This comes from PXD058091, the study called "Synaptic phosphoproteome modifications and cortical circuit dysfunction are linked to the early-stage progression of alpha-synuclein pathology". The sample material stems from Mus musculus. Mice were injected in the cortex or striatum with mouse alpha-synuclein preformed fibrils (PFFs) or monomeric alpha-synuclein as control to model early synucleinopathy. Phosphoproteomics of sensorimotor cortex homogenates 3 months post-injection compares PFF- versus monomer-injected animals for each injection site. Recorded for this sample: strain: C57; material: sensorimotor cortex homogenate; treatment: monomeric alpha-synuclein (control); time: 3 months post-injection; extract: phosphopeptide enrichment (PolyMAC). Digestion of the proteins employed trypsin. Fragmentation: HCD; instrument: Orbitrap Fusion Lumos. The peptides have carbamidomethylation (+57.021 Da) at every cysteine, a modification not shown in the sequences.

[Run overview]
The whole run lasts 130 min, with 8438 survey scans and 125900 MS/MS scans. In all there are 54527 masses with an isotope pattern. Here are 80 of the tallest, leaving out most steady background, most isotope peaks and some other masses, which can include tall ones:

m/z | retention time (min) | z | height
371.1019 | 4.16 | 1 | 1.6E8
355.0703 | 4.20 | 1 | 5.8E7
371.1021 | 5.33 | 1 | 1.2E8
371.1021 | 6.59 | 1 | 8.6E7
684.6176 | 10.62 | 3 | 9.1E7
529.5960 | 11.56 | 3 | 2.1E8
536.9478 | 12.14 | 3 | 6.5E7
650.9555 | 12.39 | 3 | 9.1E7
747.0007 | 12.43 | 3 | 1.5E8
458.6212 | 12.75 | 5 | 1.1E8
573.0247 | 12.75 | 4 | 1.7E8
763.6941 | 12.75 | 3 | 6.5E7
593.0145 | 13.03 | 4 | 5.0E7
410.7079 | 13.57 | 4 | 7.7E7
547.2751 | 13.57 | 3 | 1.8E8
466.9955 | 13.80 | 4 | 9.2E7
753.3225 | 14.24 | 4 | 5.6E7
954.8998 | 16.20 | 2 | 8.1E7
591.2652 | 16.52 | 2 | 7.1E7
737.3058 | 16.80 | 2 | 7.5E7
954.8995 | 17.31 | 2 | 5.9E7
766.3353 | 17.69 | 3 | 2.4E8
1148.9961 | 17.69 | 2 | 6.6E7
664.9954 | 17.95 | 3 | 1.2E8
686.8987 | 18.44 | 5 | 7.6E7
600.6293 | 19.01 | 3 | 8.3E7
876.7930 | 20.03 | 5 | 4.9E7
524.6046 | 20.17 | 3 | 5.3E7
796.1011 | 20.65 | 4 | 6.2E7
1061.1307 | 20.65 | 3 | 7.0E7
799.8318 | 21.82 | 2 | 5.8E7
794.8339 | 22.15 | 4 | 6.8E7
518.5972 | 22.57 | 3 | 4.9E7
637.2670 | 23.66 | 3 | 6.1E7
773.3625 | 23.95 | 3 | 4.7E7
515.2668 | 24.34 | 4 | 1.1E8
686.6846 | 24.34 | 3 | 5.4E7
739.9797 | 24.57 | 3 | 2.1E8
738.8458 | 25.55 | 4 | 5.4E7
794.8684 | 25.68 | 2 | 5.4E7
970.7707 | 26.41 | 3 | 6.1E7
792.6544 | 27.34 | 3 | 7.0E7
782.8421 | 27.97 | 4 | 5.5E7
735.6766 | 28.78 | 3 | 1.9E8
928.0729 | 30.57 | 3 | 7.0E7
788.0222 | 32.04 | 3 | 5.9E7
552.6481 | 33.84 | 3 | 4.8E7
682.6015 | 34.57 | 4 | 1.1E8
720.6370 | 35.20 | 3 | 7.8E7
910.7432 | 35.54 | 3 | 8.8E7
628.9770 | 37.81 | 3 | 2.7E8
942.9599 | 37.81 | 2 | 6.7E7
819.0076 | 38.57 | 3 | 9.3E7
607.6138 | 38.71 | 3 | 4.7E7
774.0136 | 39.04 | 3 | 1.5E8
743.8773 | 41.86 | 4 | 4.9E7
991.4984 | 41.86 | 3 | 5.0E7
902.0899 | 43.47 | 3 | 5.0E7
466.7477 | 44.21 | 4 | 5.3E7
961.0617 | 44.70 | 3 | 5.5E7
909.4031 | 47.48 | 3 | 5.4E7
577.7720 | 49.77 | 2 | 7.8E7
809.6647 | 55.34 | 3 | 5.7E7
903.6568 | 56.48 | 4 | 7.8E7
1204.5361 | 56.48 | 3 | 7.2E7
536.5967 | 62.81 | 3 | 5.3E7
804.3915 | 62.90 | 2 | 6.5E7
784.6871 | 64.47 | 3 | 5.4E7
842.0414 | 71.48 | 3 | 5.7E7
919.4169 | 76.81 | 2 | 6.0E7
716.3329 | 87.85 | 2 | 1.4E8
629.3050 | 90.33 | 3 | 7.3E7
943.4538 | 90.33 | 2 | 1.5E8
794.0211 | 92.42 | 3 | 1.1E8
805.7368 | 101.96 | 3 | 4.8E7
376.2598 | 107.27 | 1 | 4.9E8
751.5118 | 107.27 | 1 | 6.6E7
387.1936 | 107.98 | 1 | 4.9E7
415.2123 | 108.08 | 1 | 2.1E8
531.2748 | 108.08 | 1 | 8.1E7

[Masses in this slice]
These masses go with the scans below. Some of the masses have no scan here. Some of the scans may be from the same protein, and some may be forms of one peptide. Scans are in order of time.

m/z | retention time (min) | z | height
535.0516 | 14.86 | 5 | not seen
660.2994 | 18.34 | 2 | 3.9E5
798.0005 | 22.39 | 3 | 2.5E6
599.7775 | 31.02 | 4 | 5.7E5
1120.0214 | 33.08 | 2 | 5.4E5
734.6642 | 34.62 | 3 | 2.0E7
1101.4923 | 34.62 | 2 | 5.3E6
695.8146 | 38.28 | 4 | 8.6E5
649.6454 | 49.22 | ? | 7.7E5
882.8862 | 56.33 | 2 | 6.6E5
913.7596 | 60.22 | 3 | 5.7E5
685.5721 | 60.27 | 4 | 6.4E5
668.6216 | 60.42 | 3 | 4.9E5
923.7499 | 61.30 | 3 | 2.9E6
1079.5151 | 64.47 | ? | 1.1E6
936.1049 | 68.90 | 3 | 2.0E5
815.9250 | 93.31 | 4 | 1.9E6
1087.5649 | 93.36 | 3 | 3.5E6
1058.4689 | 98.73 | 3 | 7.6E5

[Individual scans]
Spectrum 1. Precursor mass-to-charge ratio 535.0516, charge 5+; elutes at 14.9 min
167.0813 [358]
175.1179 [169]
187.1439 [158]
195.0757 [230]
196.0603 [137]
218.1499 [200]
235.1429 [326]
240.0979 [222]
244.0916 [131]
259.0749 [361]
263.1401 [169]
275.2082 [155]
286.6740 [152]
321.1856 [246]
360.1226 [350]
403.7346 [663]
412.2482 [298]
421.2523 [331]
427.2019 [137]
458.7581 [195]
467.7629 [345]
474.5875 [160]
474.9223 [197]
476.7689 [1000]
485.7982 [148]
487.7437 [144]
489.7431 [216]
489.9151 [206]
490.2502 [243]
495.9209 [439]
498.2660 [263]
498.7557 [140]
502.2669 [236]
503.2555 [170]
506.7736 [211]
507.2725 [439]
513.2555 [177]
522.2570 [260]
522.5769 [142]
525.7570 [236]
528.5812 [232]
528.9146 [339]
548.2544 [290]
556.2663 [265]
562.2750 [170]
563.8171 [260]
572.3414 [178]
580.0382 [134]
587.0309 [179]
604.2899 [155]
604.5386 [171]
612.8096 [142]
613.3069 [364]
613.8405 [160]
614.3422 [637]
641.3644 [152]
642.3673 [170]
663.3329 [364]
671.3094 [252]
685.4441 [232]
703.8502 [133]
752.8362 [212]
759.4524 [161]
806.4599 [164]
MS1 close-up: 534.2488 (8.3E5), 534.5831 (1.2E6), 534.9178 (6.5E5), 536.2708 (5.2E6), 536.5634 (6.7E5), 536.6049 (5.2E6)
Fragment matches: no ion series assigned
Proposed sequence: no reliable match

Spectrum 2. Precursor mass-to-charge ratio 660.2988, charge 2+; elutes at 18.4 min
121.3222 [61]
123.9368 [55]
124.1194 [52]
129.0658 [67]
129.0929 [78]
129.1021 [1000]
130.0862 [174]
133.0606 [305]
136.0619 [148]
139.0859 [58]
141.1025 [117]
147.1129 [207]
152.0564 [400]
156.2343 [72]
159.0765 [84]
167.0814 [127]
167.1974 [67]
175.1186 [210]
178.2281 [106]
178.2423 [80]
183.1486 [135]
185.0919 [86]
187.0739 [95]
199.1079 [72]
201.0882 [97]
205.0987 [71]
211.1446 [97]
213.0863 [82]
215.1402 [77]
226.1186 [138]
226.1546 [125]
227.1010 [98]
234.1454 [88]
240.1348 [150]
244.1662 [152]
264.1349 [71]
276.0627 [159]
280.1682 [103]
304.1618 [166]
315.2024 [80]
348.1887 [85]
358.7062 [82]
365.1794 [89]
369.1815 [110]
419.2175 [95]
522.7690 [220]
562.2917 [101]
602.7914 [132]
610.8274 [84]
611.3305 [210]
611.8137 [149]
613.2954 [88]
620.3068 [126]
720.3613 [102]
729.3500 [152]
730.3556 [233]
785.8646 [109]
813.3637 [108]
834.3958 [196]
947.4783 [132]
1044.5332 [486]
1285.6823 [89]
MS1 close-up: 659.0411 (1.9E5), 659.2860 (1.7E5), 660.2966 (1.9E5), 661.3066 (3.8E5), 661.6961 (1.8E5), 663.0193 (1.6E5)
Fragment matches: y1 +K at 147.1129 | y3 +SN at 348.1887 | y7 at 720.3613 | y8 +N at 834.3958 | y9 +L at 947.4783 | y10 +P at 1044.5332 | y10 2+ at 522.7690 | y11 2+ +C at 602.7914 | b2 +DC at 276.0627 | y1-H2O at 129.1021 | y1-NH3 at 130.0862
Proposed sequence: DCPLNTEAASNK
ID confidence: very strong

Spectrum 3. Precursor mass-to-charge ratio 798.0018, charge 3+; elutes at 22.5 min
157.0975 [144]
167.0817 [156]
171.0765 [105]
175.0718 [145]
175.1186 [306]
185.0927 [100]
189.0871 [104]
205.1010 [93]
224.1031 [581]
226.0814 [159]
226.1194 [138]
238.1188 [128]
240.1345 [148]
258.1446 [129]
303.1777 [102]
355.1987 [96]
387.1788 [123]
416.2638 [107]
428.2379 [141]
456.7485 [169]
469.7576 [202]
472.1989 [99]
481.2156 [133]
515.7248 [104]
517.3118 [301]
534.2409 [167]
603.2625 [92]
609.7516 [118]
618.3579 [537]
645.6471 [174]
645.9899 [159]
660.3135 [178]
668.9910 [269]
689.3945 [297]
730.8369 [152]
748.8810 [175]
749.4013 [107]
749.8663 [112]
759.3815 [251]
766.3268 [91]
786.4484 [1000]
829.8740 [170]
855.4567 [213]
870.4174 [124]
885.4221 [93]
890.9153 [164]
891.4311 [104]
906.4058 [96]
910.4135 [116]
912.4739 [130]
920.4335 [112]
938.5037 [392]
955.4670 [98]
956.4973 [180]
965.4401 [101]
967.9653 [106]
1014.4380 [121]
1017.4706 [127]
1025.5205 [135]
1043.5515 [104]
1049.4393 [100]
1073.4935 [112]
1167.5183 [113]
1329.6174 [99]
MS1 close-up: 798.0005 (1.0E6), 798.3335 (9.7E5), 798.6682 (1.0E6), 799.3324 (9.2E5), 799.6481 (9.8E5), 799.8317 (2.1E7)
Fragment matches: y1 +R at 175.1186 | y2 +Q at 303.1777 | y3 +L at 416.2638 | y4 +T at 517.3118 | y5 +T at 618.3579 | y6 +A at 689.3945 | y7 +P at 786.4484 | y12 at 1329.6174 | b2 +SS at 175.0718 | y8-H3PO4 2+ at 428.2379 | y10-H3PO4 at 1043.5515 | int. PGA at 226.1194
Proposed sequence: SSS[+79.9663]PGAGGGHSTSTSTS[+79.9663]PATTLQR
ID confidence: weak
Not ruled out: SSSPGAGGGHS[+79.9663]TSTSTS[+79.9663]PATTLQR (very weak); SSSPGAGGGHST[+79.9663]STSTS[+79.9663]PATTLQR (very weak); SSSPGAGGGHSTS[+79.9663]TSTS[+79.9663]PATTLQR (very weak)
Localization is not certain.

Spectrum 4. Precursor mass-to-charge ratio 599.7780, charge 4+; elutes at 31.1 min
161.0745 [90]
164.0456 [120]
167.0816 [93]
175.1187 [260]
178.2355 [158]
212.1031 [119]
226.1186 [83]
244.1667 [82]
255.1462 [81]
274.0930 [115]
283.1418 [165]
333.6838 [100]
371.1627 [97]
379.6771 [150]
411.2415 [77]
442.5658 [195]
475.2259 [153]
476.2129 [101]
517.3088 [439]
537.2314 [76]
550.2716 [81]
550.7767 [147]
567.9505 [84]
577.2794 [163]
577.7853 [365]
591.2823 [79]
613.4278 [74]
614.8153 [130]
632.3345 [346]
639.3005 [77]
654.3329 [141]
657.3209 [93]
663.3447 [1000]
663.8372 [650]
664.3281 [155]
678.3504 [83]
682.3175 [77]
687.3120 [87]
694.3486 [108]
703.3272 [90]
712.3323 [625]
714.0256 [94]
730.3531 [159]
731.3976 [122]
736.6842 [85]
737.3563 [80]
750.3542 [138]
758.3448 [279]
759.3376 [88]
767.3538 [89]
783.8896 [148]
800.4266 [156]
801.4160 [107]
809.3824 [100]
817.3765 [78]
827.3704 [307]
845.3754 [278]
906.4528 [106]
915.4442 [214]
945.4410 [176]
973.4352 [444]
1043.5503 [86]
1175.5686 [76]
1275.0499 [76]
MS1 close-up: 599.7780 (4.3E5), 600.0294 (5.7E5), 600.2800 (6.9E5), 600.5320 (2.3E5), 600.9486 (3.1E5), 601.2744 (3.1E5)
Fragment matches: y1 +R at 175.1187 | y5 at 517.3088 | y6 +N[+0.9840] at 632.3345 | y7 +V at 731.3976 | y14 2+ at 712.3323 | y14 3+ at 475.2259 | y21 3+ at 736.6842 | b4 at 476.2129 | b6 +PN at 687.3120 | b7 +A at 758.3448 | b7 2+ at 379.6771 | b8 +S at 845.3754 | b9 +Q at 973.4352 | y8-H3PO4 at 800.4266 | y9-H3PO4 at 915.4442 | y10-H3PO4 at 1043.5503 | y13-H3PO4 2+ at 614.8153 | y14-H3PO4 2+ at 663.3447 | y14-H2O 2+ at 703.3272 | y15-H2O 2+ at 767.3538 | b7-NH3 2+ at 371.1627 | b8-H2O at 827.3704 | a2 at 161.0745 | a7 at 730.3531 | a8 at 817.3765 | a9 at 945.4410 | int. PN at 212.1031 | int. QP at 226.1186 | int. PNA at 283.1418
Proposed sequence: GMMRPNASQPGGAKDS[+79.9663]VN[+0.9840]GTLAR
ID confidence: strong

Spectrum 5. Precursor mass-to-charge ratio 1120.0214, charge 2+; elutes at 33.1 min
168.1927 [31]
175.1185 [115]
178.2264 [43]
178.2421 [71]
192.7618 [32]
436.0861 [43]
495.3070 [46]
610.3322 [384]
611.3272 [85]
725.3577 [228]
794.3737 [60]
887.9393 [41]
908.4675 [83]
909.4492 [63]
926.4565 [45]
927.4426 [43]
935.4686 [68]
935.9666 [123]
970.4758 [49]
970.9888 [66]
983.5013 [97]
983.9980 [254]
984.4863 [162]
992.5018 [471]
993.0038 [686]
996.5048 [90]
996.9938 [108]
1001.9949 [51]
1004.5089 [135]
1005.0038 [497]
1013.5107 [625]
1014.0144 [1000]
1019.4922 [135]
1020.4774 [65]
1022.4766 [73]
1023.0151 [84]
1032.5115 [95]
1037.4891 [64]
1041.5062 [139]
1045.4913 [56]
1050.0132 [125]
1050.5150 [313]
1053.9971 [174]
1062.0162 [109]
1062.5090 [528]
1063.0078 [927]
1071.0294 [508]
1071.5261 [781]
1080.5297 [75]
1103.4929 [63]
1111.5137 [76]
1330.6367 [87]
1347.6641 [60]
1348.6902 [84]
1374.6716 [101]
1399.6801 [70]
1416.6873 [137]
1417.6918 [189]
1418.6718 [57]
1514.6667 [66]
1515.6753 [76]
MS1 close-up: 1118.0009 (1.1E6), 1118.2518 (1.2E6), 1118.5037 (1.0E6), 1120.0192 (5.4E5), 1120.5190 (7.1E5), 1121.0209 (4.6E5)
Fragment matches: y1 +R at 175.1185 | y7 at 908.4675 | y8 +E at 1037.4891 | y11 +PGR at 1347.6641 | y12 +S[+79.9663] at 1514.6667 | y18 2+ at 1062.5090 | b6 at 610.3322 | b7 +D at 725.3577 | y8-H2O at 1019.4922 | y8-NH3 at 1020.4774 | y11-NH3 at 1330.6367 | y12-H3PO4 at 1416.6873 | y18-H3PO4 2+ at 1013.5107 | y18-NH3 2+ at 1053.9971 | b8-H3PO4 at 794.3737 | b17-H3PO4 2+ at 927.4426 | prec-H3PO4 2+ at 1071.0294 | prec-NH3 2+ at 1111.5137 | int. PLGAR at 495.3070 | y18-H3PO4 2+ 13C at 1014.0144 | y18 2+ 13C at 1063.0078 | prec-H3PO4 2+ 13C at 1071.5261 | y12-H3PO4 13C at 1417.6918 | y12 13C at 1515.6753
Proposed sequence: DPLGARDS[+79.9663]PGRESQYQNLR
ID confidence: strong

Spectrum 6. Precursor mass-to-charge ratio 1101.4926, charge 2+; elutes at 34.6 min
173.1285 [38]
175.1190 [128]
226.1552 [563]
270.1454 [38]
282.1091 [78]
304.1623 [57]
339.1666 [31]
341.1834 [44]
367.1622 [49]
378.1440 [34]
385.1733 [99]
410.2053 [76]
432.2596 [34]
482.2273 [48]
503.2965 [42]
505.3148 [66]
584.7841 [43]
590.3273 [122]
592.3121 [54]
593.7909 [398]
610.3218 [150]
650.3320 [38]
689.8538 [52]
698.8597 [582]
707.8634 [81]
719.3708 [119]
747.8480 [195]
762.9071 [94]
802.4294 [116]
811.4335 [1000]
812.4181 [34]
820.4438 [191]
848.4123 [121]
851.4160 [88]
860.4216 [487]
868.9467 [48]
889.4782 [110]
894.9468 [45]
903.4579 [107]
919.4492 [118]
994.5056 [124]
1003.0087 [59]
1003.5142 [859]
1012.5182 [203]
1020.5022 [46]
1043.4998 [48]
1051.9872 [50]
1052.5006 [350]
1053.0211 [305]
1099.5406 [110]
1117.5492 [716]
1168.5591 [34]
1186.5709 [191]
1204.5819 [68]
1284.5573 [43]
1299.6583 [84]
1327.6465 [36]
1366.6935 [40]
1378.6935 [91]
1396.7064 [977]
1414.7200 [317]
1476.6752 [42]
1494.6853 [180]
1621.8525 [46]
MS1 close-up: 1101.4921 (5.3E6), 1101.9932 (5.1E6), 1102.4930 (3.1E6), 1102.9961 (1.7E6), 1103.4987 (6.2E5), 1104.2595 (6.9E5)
Fragment matches: y1 +R at 175.1190 | y2 +E at 304.1623 | y3 +K at 432.2596 | y4 +A at 503.2965 | y5 +S at 590.3273 | y6 +E at 719.3708 | y7 +E at 848.4123 | y8 +A at 919.4492 | y9 +T at 1020.5022 | y10 +P at 1117.5492 | y11 +S[+79.9663] at 1284.5573 | y13 +PL at 1494.6853 | y13 2+ at 747.8480 | y15 2+ +PK at 860.4216 | y10-H2O at 1099.5406 | y11-H3PO4 at 1186.5709 | y11-H3PO4 2+ at 593.7909 | y12-H3PO4 at 1299.6583 | y12-H3PO4 2+ at 650.3320 | y13-H3PO4 at 1396.7064 | y13-H2O at 1476.6752 | y13-H3PO4 2+ at 698.8597 | y14-H3PO4 2+ at 762.9071 | y15-H3PO4 at 1621.8525 | y15-H3PO4 2+ at 811.4335 | y15-H2O 2+ at 851.4160 | y16-H3PO4 2+ at 868.9467 | b3-H3PO4 at 270.1454 | b4-H3PO4 at 385.1733 | b5-H3PO4 at 482.2273 | b6-H3PO4 at 610.3218 | prec-H3PO4 2+ at 1052.5006 | int. PK at 226.1552 | int. DPK at 341.1834 | int. PLS[+79.9663] at 378.1440
Proposed sequence: S[+79.9663]LSDPKPLS[+79.9663]PTAEESAKER
ID confidence: weak
Not ruled out: SLS[+79.9663]DPKPLS[+79.9663]PTAEESAKER (weak)
Localization is not certain.

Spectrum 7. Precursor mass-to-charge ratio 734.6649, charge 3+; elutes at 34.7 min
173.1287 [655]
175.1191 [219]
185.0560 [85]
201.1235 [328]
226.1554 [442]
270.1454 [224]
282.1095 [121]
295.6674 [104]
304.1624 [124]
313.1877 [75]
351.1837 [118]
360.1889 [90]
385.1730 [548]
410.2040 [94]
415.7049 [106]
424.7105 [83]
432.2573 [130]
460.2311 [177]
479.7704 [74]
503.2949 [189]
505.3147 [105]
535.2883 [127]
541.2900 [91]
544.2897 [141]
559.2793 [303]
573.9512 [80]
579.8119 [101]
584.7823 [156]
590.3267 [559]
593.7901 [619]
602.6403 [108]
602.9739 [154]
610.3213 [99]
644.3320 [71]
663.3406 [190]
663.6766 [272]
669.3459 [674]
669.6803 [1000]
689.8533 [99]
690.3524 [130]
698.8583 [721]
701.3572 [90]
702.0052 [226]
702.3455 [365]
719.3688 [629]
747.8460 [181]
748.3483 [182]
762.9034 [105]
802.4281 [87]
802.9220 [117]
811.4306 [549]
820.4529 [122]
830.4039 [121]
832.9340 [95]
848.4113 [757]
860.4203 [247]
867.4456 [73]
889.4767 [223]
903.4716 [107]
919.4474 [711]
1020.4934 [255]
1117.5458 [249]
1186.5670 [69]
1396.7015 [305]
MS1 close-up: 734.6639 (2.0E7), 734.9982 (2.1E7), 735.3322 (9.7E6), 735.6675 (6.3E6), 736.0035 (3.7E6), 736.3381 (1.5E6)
Fragment matches: y1 +R at 175.1191 | y2 +E at 304.1624 | y3 +K at 432.2573 | y4 +A at 503.2949 | y5 +S at 590.3267 | y5 2+ at 295.6674 | y6 +E at 719.3688 | y6 2+ at 360.1889 | y7 +E at 848.4113 | y7 2+ at 424.7105 | y8 +A at 919.4474 | y8 2+ at 460.2311 | y9 +T at 1020.4934 | y10 +P at 1117.5458 | y10 2+ at 559.2793 | y13 2+ +PLS[+79.9663] at 747.8460 | y15 2+ +PK at 860.4203 | b2 +SL at 201.1235 | y6-H2O at 701.3572 | y6-NH3 at 702.3455 | y6-H2O 2+ at 351.1837 | y7-H2O at 830.4039 | y7-H2O 2+ at 415.7049 | y11-H3PO4 at 1186.5670 | y11-H3PO4 2+ at 593.7901 | y13-H3PO4 at 1396.7015 | y13-H3PO4 2+ at 698.8583 | y14-H3PO4 2+ at 762.9034 | y15-H3PO4 2+ at 811.4306 | b3-H3PO4 at 270.1454 | b4-H3PO4 at 385.1730 | b6-H3PO4 at 610.3213 | b8-H3PO4 at 820.4529 | a2 at 173.1287 | prec-H3PO4 3+ at 702.0052 | int. PK at 226.1554 | y13 2+ 13C at 748.3483
Proposed sequence: SLS[+79.9663]DPKPLS[+79.9663]PTAEESAKER
ID confidence: strong
Not ruled out: S[+79.9663]LSDPKPLS[+79.9663]PTAEESAKER (very weak)
Localization is not certain.

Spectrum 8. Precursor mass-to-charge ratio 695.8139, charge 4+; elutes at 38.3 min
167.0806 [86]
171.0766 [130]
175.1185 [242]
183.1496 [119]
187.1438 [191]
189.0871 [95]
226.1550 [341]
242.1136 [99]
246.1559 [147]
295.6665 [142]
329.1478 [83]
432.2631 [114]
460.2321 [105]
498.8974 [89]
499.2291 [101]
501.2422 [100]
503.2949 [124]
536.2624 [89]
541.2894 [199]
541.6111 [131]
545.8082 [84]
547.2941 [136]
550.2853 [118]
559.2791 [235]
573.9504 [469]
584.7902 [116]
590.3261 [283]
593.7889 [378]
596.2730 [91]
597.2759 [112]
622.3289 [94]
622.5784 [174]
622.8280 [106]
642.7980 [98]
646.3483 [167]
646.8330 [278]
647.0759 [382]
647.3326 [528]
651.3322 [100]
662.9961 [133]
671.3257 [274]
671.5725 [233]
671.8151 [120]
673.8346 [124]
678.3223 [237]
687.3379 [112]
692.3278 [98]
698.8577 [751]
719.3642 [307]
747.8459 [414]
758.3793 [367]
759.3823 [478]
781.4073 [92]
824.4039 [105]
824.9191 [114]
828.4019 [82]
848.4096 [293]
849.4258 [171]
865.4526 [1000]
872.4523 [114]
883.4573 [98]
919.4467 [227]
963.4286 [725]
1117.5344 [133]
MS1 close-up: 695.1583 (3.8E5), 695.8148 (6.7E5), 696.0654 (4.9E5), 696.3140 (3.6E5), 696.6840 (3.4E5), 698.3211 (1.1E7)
Fragment matches: y1 +R at 175.1185 | y3 +KE at 432.2631 | y4 +A at 503.2949 | y5 +S at 590.3261 | y5 2+ at 295.6665 | y6 +E at 719.3642 | y7 +E at 848.4096 | y8 +A at 919.4467 | y8 2+ at 460.2321 | y10 +PT at 1117.5344 | y10 2+ at 559.2791 | y13 2+ +PLS[+79.9663] at 747.8459 | y13 3+ at 498.8974 | y15 3+ +PK at 573.9504 | y11-H3PO4 2+ at 593.7889 | y13-H3PO4 2+ at 698.8577 | b8-H3PO4 at 963.4286 | prec-H3PO4 4+ at 671.3257 | y13 3+ 13C at 499.2291 | prec-H3PO4 4+ 13C at 671.5725
Proposed sequence: T[+79.9663]LQRSLS[+79.9663]DPKPLS[+79.9663]PTAEESAKER
ID confidence: weak
Not ruled out: TLQRS[+79.9663]LS[+79.9663]DPKPLS[+79.9663]PTAEESAKER (very weak); T[+79.9663]LQRS[+79.9663]LSDPKPLS[+79.9663]PTAEESAKER (very weak)
Localization is not certain.

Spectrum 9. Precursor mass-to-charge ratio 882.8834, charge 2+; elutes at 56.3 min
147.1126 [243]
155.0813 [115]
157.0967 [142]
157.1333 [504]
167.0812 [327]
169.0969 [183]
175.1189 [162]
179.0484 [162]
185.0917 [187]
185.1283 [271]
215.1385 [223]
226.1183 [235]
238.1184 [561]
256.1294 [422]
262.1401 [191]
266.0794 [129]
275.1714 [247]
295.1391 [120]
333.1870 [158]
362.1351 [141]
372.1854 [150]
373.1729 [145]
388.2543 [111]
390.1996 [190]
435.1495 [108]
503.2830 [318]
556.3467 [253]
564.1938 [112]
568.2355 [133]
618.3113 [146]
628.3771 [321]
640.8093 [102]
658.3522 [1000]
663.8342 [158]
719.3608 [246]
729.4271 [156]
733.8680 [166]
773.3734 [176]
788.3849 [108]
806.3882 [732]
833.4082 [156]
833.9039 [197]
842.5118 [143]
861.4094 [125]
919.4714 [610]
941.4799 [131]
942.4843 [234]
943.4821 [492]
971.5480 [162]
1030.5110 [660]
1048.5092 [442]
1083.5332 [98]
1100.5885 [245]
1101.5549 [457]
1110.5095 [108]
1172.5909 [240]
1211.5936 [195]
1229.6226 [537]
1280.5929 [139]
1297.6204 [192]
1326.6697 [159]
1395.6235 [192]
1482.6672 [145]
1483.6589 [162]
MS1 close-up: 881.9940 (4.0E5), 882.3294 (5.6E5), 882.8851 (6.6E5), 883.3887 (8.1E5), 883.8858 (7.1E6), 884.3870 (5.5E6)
Fragment matches: y1 +K at 147.1126 | y2 +D at 262.1401 | y3 +Q at 390.1996 | y4 +L at 503.2830 | y5 +D at 618.3113 | y6 +T at 719.3608 | y7 +S at 806.3882 | y8 +L at 919.4714 | y9 +E at 1048.5092 | y10 +Y at 1211.5936 | b2 +AL at 185.1283 | y3-H2O at 372.1854 | y3-NH3 at 373.1729 | y7-H2O at 788.3849 | y9-H2O at 1030.5110 | y11-H3PO4 at 1280.5929 | y11-H3PO4 2+ at 640.8093 | y12-H3PO4 at 1395.6235 | y13-H3PO4 at 1482.6672 | b8-H3PO4 at 861.4094 | a2 at 157.1333 | prec-H3PO4 2+ at 833.9039 | y13-H3PO4 13C at 1483.6589
Proposed sequence: ALSDS[+79.9663]YELSTDLQDK
ID confidence: strong
Not ruled out: ALS[+79.9663]DSYELSTDLQDK (very weak)
Localization is not certain.

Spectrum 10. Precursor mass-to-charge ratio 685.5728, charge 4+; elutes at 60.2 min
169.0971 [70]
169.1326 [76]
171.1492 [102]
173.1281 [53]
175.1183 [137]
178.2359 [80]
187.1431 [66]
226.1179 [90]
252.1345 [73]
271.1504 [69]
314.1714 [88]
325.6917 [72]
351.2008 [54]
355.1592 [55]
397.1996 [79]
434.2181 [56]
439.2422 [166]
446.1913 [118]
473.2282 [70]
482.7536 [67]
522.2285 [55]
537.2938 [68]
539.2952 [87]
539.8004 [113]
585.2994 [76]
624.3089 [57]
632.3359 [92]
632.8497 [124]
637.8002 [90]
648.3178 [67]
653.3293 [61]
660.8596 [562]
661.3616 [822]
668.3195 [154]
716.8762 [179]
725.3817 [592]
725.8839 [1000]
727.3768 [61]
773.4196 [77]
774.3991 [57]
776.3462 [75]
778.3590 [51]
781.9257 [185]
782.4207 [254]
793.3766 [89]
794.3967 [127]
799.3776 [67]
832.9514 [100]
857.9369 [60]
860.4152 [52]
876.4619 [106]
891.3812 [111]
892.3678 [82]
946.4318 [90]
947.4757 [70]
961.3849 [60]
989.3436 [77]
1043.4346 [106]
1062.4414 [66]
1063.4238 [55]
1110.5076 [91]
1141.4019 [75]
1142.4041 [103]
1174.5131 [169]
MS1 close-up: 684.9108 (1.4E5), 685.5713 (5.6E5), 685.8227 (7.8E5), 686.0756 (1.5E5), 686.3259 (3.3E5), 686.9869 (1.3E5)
Fragment matches: y1 +R at 175.1183 | y4 +PHQ at 537.2938 | y7 2+ +SPR at 439.2422 | y8 2+ +S at 482.7536 | y9 2+ +I at 539.2952 | y12 2+ +GSV at 660.8596 | y13 2+ +E at 725.3817 | y14 2+ +I at 781.9257 | b2 +RN at 271.1504 | b8 at 989.3436 | y6-NH3 at 773.4196 | y8-NH3 at 947.4757 | y13-NH3 2+ at 716.8762 | b7-H3PO4 at 776.3462 | b8-H3PO4 at 891.3812 | b8-H3PO4 2+ at 446.1913 | y9 2+ 13C at 539.8004 | y12 2+ 13C at 661.3616 | y13 2+ 13C at 725.8839 | y14 2+ 13C at 782.4207
Proposed sequence: RNS[+79.9663]VGS[+79.9663]LDSTIEGSVISSPRPHQR
ID confidence: strong

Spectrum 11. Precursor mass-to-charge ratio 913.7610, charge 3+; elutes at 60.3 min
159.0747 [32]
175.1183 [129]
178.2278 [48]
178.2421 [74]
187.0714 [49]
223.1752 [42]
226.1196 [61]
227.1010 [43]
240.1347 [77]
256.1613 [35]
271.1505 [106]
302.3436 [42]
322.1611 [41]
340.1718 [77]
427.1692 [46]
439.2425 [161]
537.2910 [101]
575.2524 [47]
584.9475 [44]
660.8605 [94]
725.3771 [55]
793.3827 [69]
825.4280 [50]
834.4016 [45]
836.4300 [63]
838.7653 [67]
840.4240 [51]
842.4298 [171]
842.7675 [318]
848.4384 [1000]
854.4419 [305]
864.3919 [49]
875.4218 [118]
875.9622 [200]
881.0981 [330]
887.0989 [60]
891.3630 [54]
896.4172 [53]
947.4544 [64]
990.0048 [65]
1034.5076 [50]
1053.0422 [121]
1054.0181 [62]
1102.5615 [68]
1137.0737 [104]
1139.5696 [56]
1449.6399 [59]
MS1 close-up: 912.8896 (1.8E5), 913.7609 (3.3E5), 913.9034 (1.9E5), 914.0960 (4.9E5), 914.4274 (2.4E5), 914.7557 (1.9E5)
Same neutral mass as scan 10, at another charge and at about the same time. Recurring here: that scan's b2, y1, y4, y7 2+, y12 2+ and y13 2+.
Fragment matches: y1 +R at 175.1183 | y4 +PHQ at 537.2910 | y7 2+ +SPR at 439.2425 | y12 2+ at 660.8605 | y13 2+ +E at 725.3771 | y16 2+ +STI at 875.9622 | y18 2+ +LD at 990.0048 | b2 +RN at 271.1505 | y20-H3PO4 2+ at 1053.0422 | y21-H3PO4 2+ at 1102.5615 | b3-H3PO4 at 340.1718 | b8-H3PO4 at 891.3630 | prec-H3PO4 3+ at 881.0981
Proposed sequence: RNS[+79.9663]VGS[+79.9663]LDSTIEGSVISSPRPHQR
ID confidence: strong

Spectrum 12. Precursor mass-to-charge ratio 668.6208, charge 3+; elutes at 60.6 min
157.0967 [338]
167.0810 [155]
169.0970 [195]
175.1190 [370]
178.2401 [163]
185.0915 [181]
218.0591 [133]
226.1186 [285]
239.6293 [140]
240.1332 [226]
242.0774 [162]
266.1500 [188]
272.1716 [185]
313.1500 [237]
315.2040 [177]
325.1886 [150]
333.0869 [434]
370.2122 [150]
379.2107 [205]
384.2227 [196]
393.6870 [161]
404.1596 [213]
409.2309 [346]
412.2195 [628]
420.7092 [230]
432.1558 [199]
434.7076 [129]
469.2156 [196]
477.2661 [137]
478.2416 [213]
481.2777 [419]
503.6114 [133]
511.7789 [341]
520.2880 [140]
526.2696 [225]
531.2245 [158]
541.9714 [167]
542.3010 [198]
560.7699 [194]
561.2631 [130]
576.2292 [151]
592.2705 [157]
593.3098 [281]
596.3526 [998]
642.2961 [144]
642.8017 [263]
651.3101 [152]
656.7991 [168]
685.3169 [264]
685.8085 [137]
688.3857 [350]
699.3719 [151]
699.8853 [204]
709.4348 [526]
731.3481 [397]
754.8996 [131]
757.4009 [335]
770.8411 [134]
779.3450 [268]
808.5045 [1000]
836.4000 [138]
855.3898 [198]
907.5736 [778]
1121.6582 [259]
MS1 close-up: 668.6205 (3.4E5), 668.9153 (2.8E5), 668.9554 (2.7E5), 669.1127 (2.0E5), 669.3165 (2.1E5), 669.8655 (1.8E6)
Fragment matches: y1 +R at 175.1190 | y3 +PH at 409.2309 | y4 +S[+79.9663] at 576.2292 | y6 2+ +PL at 393.6870 | b2 +SP at 185.0915 | b3 +Q at 313.1500 | b4 +V at 412.2195 | y4-H3PO4 2+ at 239.6293 | y6-H3PO4 at 688.3857 | y7-H3PO4 at 855.3898 | b2-H2O at 167.0810 | a2 at 157.0967 | a4 at 384.2227 | int. PQV at 325.1886
Proposed sequence: SPQVLYS[+79.9663]PVS[+79.9663]PLS[+79.9663]PHR
ID confidence: weak
Not ruled out: SPQVLY[+79.9663]SPVS[+79.9663]PLS[+79.9663]PHR (very weak)
Localization is not certain.

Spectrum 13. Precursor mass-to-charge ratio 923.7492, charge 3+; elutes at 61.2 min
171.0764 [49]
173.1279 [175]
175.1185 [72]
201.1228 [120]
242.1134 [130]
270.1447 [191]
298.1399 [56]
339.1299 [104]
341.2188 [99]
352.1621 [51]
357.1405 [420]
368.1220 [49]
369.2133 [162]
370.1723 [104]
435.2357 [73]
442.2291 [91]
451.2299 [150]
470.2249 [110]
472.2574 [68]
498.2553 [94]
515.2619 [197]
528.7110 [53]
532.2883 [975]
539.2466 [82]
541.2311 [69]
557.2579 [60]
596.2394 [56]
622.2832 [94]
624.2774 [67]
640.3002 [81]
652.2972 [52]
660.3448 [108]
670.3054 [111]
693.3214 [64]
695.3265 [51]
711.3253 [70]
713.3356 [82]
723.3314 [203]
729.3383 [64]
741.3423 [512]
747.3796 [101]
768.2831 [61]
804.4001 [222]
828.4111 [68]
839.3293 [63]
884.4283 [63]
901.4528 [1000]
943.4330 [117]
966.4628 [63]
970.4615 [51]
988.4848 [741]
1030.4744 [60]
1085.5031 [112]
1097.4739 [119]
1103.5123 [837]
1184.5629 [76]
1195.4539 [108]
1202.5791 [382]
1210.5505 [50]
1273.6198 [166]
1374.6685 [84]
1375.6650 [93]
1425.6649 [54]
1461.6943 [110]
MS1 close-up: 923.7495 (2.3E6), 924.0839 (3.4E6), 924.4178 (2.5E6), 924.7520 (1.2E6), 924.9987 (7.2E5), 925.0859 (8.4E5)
Fragment matches: y1 +R at 175.1185 | y3 +PY at 435.2357 | y4 +P at 532.2883 | y5 +Q at 660.3448 | y6 +S at 747.3796 | y7 +G at 804.4001 | y8 +P at 901.4528 | y8 2+ at 451.2299 | y9 +S at 988.4848 | y10 +D at 1103.5123 | y11 +V at 1202.5791 | y12 +A at 1273.6198 | y13 +T at 1374.6685 | y14 +S at 1461.6943 | b2 +TV at 201.1228 | b3 +S[+79.9663] at 368.1220 | b5 +VE at 596.2394 | b7 +GD at 768.2831 | b12 at 1195.4539 | y4-NH3 at 515.2619 | y8-NH3 at 884.4283 | y8-H2O 2+ at 442.2291 | y10-H2O at 1085.5031 | y11-H2O at 1184.5629 | b3-H3PO4 at 270.1447 | b4-H3PO4 at 369.2133 | b5-H3PO4 at 498.2553 | b7-H3PO4 at 670.3054 | b8-H3PO4 at 741.3423 | b12-H3PO4 at 1097.4739 | b13-H3PO4 at 1210.5505 | a2 at 173.1279 | int. PGS at 242.1134 | int. PGSD at 357.1405 | int. PGSQ at 370.1723 | int. PGSDL at 470.2249 | int. PGSDLS at 557.2579 | y13 13C at 1375.6650
Proposed sequence: TVS[+79.9663]VEGDAPGSDLSTAVDSPGSQPPYR
ID confidence: strong

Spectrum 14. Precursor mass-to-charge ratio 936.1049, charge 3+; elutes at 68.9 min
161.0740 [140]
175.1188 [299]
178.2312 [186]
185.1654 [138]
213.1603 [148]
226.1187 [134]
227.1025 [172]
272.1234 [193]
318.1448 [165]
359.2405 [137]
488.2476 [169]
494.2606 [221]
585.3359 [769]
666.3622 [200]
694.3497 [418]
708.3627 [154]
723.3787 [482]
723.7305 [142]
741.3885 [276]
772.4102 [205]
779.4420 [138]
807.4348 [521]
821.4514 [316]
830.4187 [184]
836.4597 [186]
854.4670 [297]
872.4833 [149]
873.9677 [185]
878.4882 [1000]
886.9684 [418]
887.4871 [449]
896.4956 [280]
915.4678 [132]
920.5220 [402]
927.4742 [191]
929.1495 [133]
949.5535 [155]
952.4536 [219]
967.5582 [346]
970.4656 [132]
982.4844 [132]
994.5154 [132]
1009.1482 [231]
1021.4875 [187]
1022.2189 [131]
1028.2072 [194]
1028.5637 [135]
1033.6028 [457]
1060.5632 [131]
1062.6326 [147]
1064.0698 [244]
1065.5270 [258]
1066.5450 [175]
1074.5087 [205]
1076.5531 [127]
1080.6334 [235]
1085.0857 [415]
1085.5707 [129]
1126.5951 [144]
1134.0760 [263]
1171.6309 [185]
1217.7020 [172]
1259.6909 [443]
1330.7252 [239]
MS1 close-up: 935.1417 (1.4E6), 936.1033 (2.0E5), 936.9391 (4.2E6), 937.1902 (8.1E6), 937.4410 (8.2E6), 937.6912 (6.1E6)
Fragment matches: y4 at 494.2606 | y7 +AQK at 821.4514 | y9 +VL at 1033.6028 | y11 +PE at 1259.6909 | y12 +A at 1330.7252 | y16 2+ at 873.9677 | b3 +GDV at 272.1234
Proposed sequence: GDVMSTACGT[+79.9663]PGYVAPEVLAQKPYSK
ID confidence: weak
Not ruled out: GDVMS[+79.9663]TACGTPGYVAPEVLAQKPYSK (very weak); GDVMST[+79.9663]ACGTPGYVAPEVLAQKPYSK (very weak)
Localization is not certain.

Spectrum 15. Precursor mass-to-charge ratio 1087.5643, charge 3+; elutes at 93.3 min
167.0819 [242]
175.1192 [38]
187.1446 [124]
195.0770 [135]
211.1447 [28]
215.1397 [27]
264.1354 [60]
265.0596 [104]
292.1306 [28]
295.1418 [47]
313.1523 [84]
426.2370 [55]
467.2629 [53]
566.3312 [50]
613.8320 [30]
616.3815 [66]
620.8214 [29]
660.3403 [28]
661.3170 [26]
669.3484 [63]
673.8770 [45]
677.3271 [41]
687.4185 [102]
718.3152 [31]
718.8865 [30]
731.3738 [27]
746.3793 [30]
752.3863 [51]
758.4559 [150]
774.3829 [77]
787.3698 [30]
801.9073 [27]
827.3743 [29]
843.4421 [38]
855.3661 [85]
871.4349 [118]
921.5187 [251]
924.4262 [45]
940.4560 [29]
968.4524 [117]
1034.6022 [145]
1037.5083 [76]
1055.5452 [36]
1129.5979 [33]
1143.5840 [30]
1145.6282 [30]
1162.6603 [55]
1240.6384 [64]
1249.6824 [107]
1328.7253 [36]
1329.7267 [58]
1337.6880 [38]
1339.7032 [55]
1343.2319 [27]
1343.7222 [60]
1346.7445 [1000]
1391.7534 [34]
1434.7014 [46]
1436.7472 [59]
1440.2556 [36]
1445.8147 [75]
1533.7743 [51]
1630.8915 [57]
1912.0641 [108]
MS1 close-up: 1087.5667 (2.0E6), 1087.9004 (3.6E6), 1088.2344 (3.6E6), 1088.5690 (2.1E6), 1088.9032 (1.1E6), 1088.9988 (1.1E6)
Fragment matches: y1 +R at 175.1192 | y5 at 616.3815 | y6 +A at 687.4185 | y7 +A at 758.4559 | y8 +Y at 921.5187 | y9 +L at 1034.6022 | y10 +Q at 1162.6603 | y11 +S at 1249.6824 | y12 +P at 1346.7445 | y12 2+ at 673.8770 | y13 +V at 1445.8147 | y15 +GQ at 1630.8915 | y18 +PLA at 1912.0641 | y25 2+ at 1343.2319 | y26 2+ +P at 1391.7534 | b2 +TL at 215.1397 | y10-NH3 at 1145.6282 | y12-H2O at 1328.7253 | y12-NH3 at 1329.7267 | a2 at 187.1446 | int. LP at 211.1447 | int. PS[+79.9663] at 265.0596 | int. PSQ-H2O at 295.1418 | int. PSQ at 313.1523 | int. PSQL at 426.2370 | int. PLAGQ at 467.2629 | int. PLAGQV at 566.3312 | int. PSQLYA at 660.3403 | int. PEEAHL at 677.3271 | y25 2+ 13C at 1343.7222
Proposed sequence: TLPS[+79.9663]PPPEEAHLPLAGQVPSQLYAASLLQR
ID confidence: very strong

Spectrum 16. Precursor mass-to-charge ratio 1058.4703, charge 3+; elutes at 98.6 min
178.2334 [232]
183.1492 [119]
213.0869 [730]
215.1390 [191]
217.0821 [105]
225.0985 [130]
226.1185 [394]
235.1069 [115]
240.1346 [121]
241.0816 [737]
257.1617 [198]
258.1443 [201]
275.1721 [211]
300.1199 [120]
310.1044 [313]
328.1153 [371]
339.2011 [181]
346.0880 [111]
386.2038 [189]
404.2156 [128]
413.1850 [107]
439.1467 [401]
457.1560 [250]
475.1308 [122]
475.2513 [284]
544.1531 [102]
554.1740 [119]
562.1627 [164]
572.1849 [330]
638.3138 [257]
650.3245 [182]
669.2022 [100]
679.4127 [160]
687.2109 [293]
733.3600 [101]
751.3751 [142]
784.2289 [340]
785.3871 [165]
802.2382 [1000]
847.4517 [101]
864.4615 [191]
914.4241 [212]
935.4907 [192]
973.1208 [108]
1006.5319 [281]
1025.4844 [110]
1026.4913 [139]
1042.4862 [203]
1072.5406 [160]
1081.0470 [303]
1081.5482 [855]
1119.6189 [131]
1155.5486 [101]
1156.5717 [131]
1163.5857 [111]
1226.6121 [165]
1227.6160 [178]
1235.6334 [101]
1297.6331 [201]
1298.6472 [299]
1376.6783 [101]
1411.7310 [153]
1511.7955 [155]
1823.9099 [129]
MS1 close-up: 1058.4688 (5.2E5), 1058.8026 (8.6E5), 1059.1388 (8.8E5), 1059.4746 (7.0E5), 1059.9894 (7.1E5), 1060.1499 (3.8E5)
Fragment matches: y2 +QK at 275.1721 | y3 +E at 404.2156 | y4 +A at 475.2513 | y5 +Y at 638.3138 | y6 +F at 785.3871 | y7 +E at 914.4241 | y8 +Q at 1042.4862 | y9 +L at 1155.5486 | y10 +A at 1226.6121 | y11 +A at 1297.6331 | y13 +TL at 1511.7955 | y19 2+ at 1081.0470 | y2-H2O at 257.1617 | y2-NH3 at 258.1443 | y3-H2O at 386.2038 | y19-NH3 2+ at 1072.5406 | b2-H3PO4 at 241.0816 | b3-H3PO4 at 328.1153 | b4-H3PO4 at 457.1560 | b5-H3PO4 at 572.1849 | b6-H3PO4 at 687.2109 | b7-H3PO4 at 802.2382 | int. TL at 215.1390 | int. ES at 217.0821 | int. SH at 225.0985 | int. PQ at 226.1185 | int. YA at 235.1069 | int. IPQ at 339.2011 | int. DDD at 346.0880 | int. EDDD at 475.1308 | int. PQLSSH at 650.3245 | y10 13C at 1227.6160 | y11 13C at 1298.6472
Proposed sequence: [+42.0106]-S[+79.9663]ESEDDDIPQLSSHTLAALQEFYAEQK
ID confidence: moderate
Not ruled out: [+42.0106]-SES[+79.9663]EDDDIPQLSSHTLAALQEFYAEQK (very weak)
Localization is not certain.

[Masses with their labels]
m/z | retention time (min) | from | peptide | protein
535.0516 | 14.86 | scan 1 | unknown | -
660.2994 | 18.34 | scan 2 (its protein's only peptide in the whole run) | DCPLNTEAASNK | Ap1b1 (rests on one peptide)
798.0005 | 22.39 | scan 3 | SSS[+79.9663]PGAGGGHSTSTSTS[+79.9663]PATTLQR (site uncertain) | Iqsec2
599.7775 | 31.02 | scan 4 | GMMRPNASQPGGAKDS[+79.9663]VN[+0.9840]GTLAR | Iqsec2
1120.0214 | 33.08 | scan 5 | DPLGARDS[+79.9663]PGRESQYQNLR | Iqsec2
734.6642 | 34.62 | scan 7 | SLS[+79.9663]DPKPLS[+79.9663]PTAEESAKER (site uncertain) | Bsn
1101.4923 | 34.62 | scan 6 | S[+79.9663]LSDPKPLS[+79.9663]PTAEESAKER (site uncertain) | Bsn
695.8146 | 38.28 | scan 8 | T[+79.9663]LQRSLS[+79.9663]DPKPLS[+79.9663]PTAEESAKER (site uncertain) | Bsn
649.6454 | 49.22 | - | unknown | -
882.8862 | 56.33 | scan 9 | ALSDS[+79.9663]YELSTDLQDK (site uncertain) | Iqsec2
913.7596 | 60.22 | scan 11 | RNS[+79.9663]VGS[+79.9663]LDSTIEGSVISSPRPHQR | Iqsec2
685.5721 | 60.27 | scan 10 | RNS[+79.9663]VGS[+79.9663]LDSTIEGSVISSPRPHQR | Iqsec2
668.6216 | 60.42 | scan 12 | SPQVLYS[+79.9663]PVS[+79.9663]PLS[+79.9663]PHR (uncertain) | Bsn, if the peptide is right
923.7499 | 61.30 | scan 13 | TVS[+79.9663]VEGDAPGSDLSTAVDSPGSQPPYR | a variant or close relative of Iqsec2
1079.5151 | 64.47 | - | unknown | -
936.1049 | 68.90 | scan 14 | GDVMSTACGT[+79.9663]PGYVAPEVLAQKPYSK (site uncertain) | Camk1d
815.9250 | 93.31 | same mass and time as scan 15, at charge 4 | TLPS[+79.9663]PPPEEAHLPLAGQVPSQLYAASLLQR | Bsn
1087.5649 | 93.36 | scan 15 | TLPS[+79.9663]PPPEEAHLPLAGQVPSQLYAASLLQR | Bsn
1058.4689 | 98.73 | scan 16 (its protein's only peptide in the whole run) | [+42.0106]-S[+79.9663]ESEDDDIPQLSSHTLAALQEFYAEQK (site uncertain) | Eef1akmt1 (rests on one peptide)

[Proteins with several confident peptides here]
- Scans 3, 4, 5, 9, 10, 11 and 13: 6 peptides of IQ motif and SEC7 domain-containing protein 2 (Iqsec2, Q5DU25) or of its close relatives.
- Scans 6, 7, 8 and 15: 3 peptides of Protein bassoon (Bsn, O88737). These scans cover residues 2854-2876 and 2905-2934 of its 3942 residues. Scan 12 may belong here too.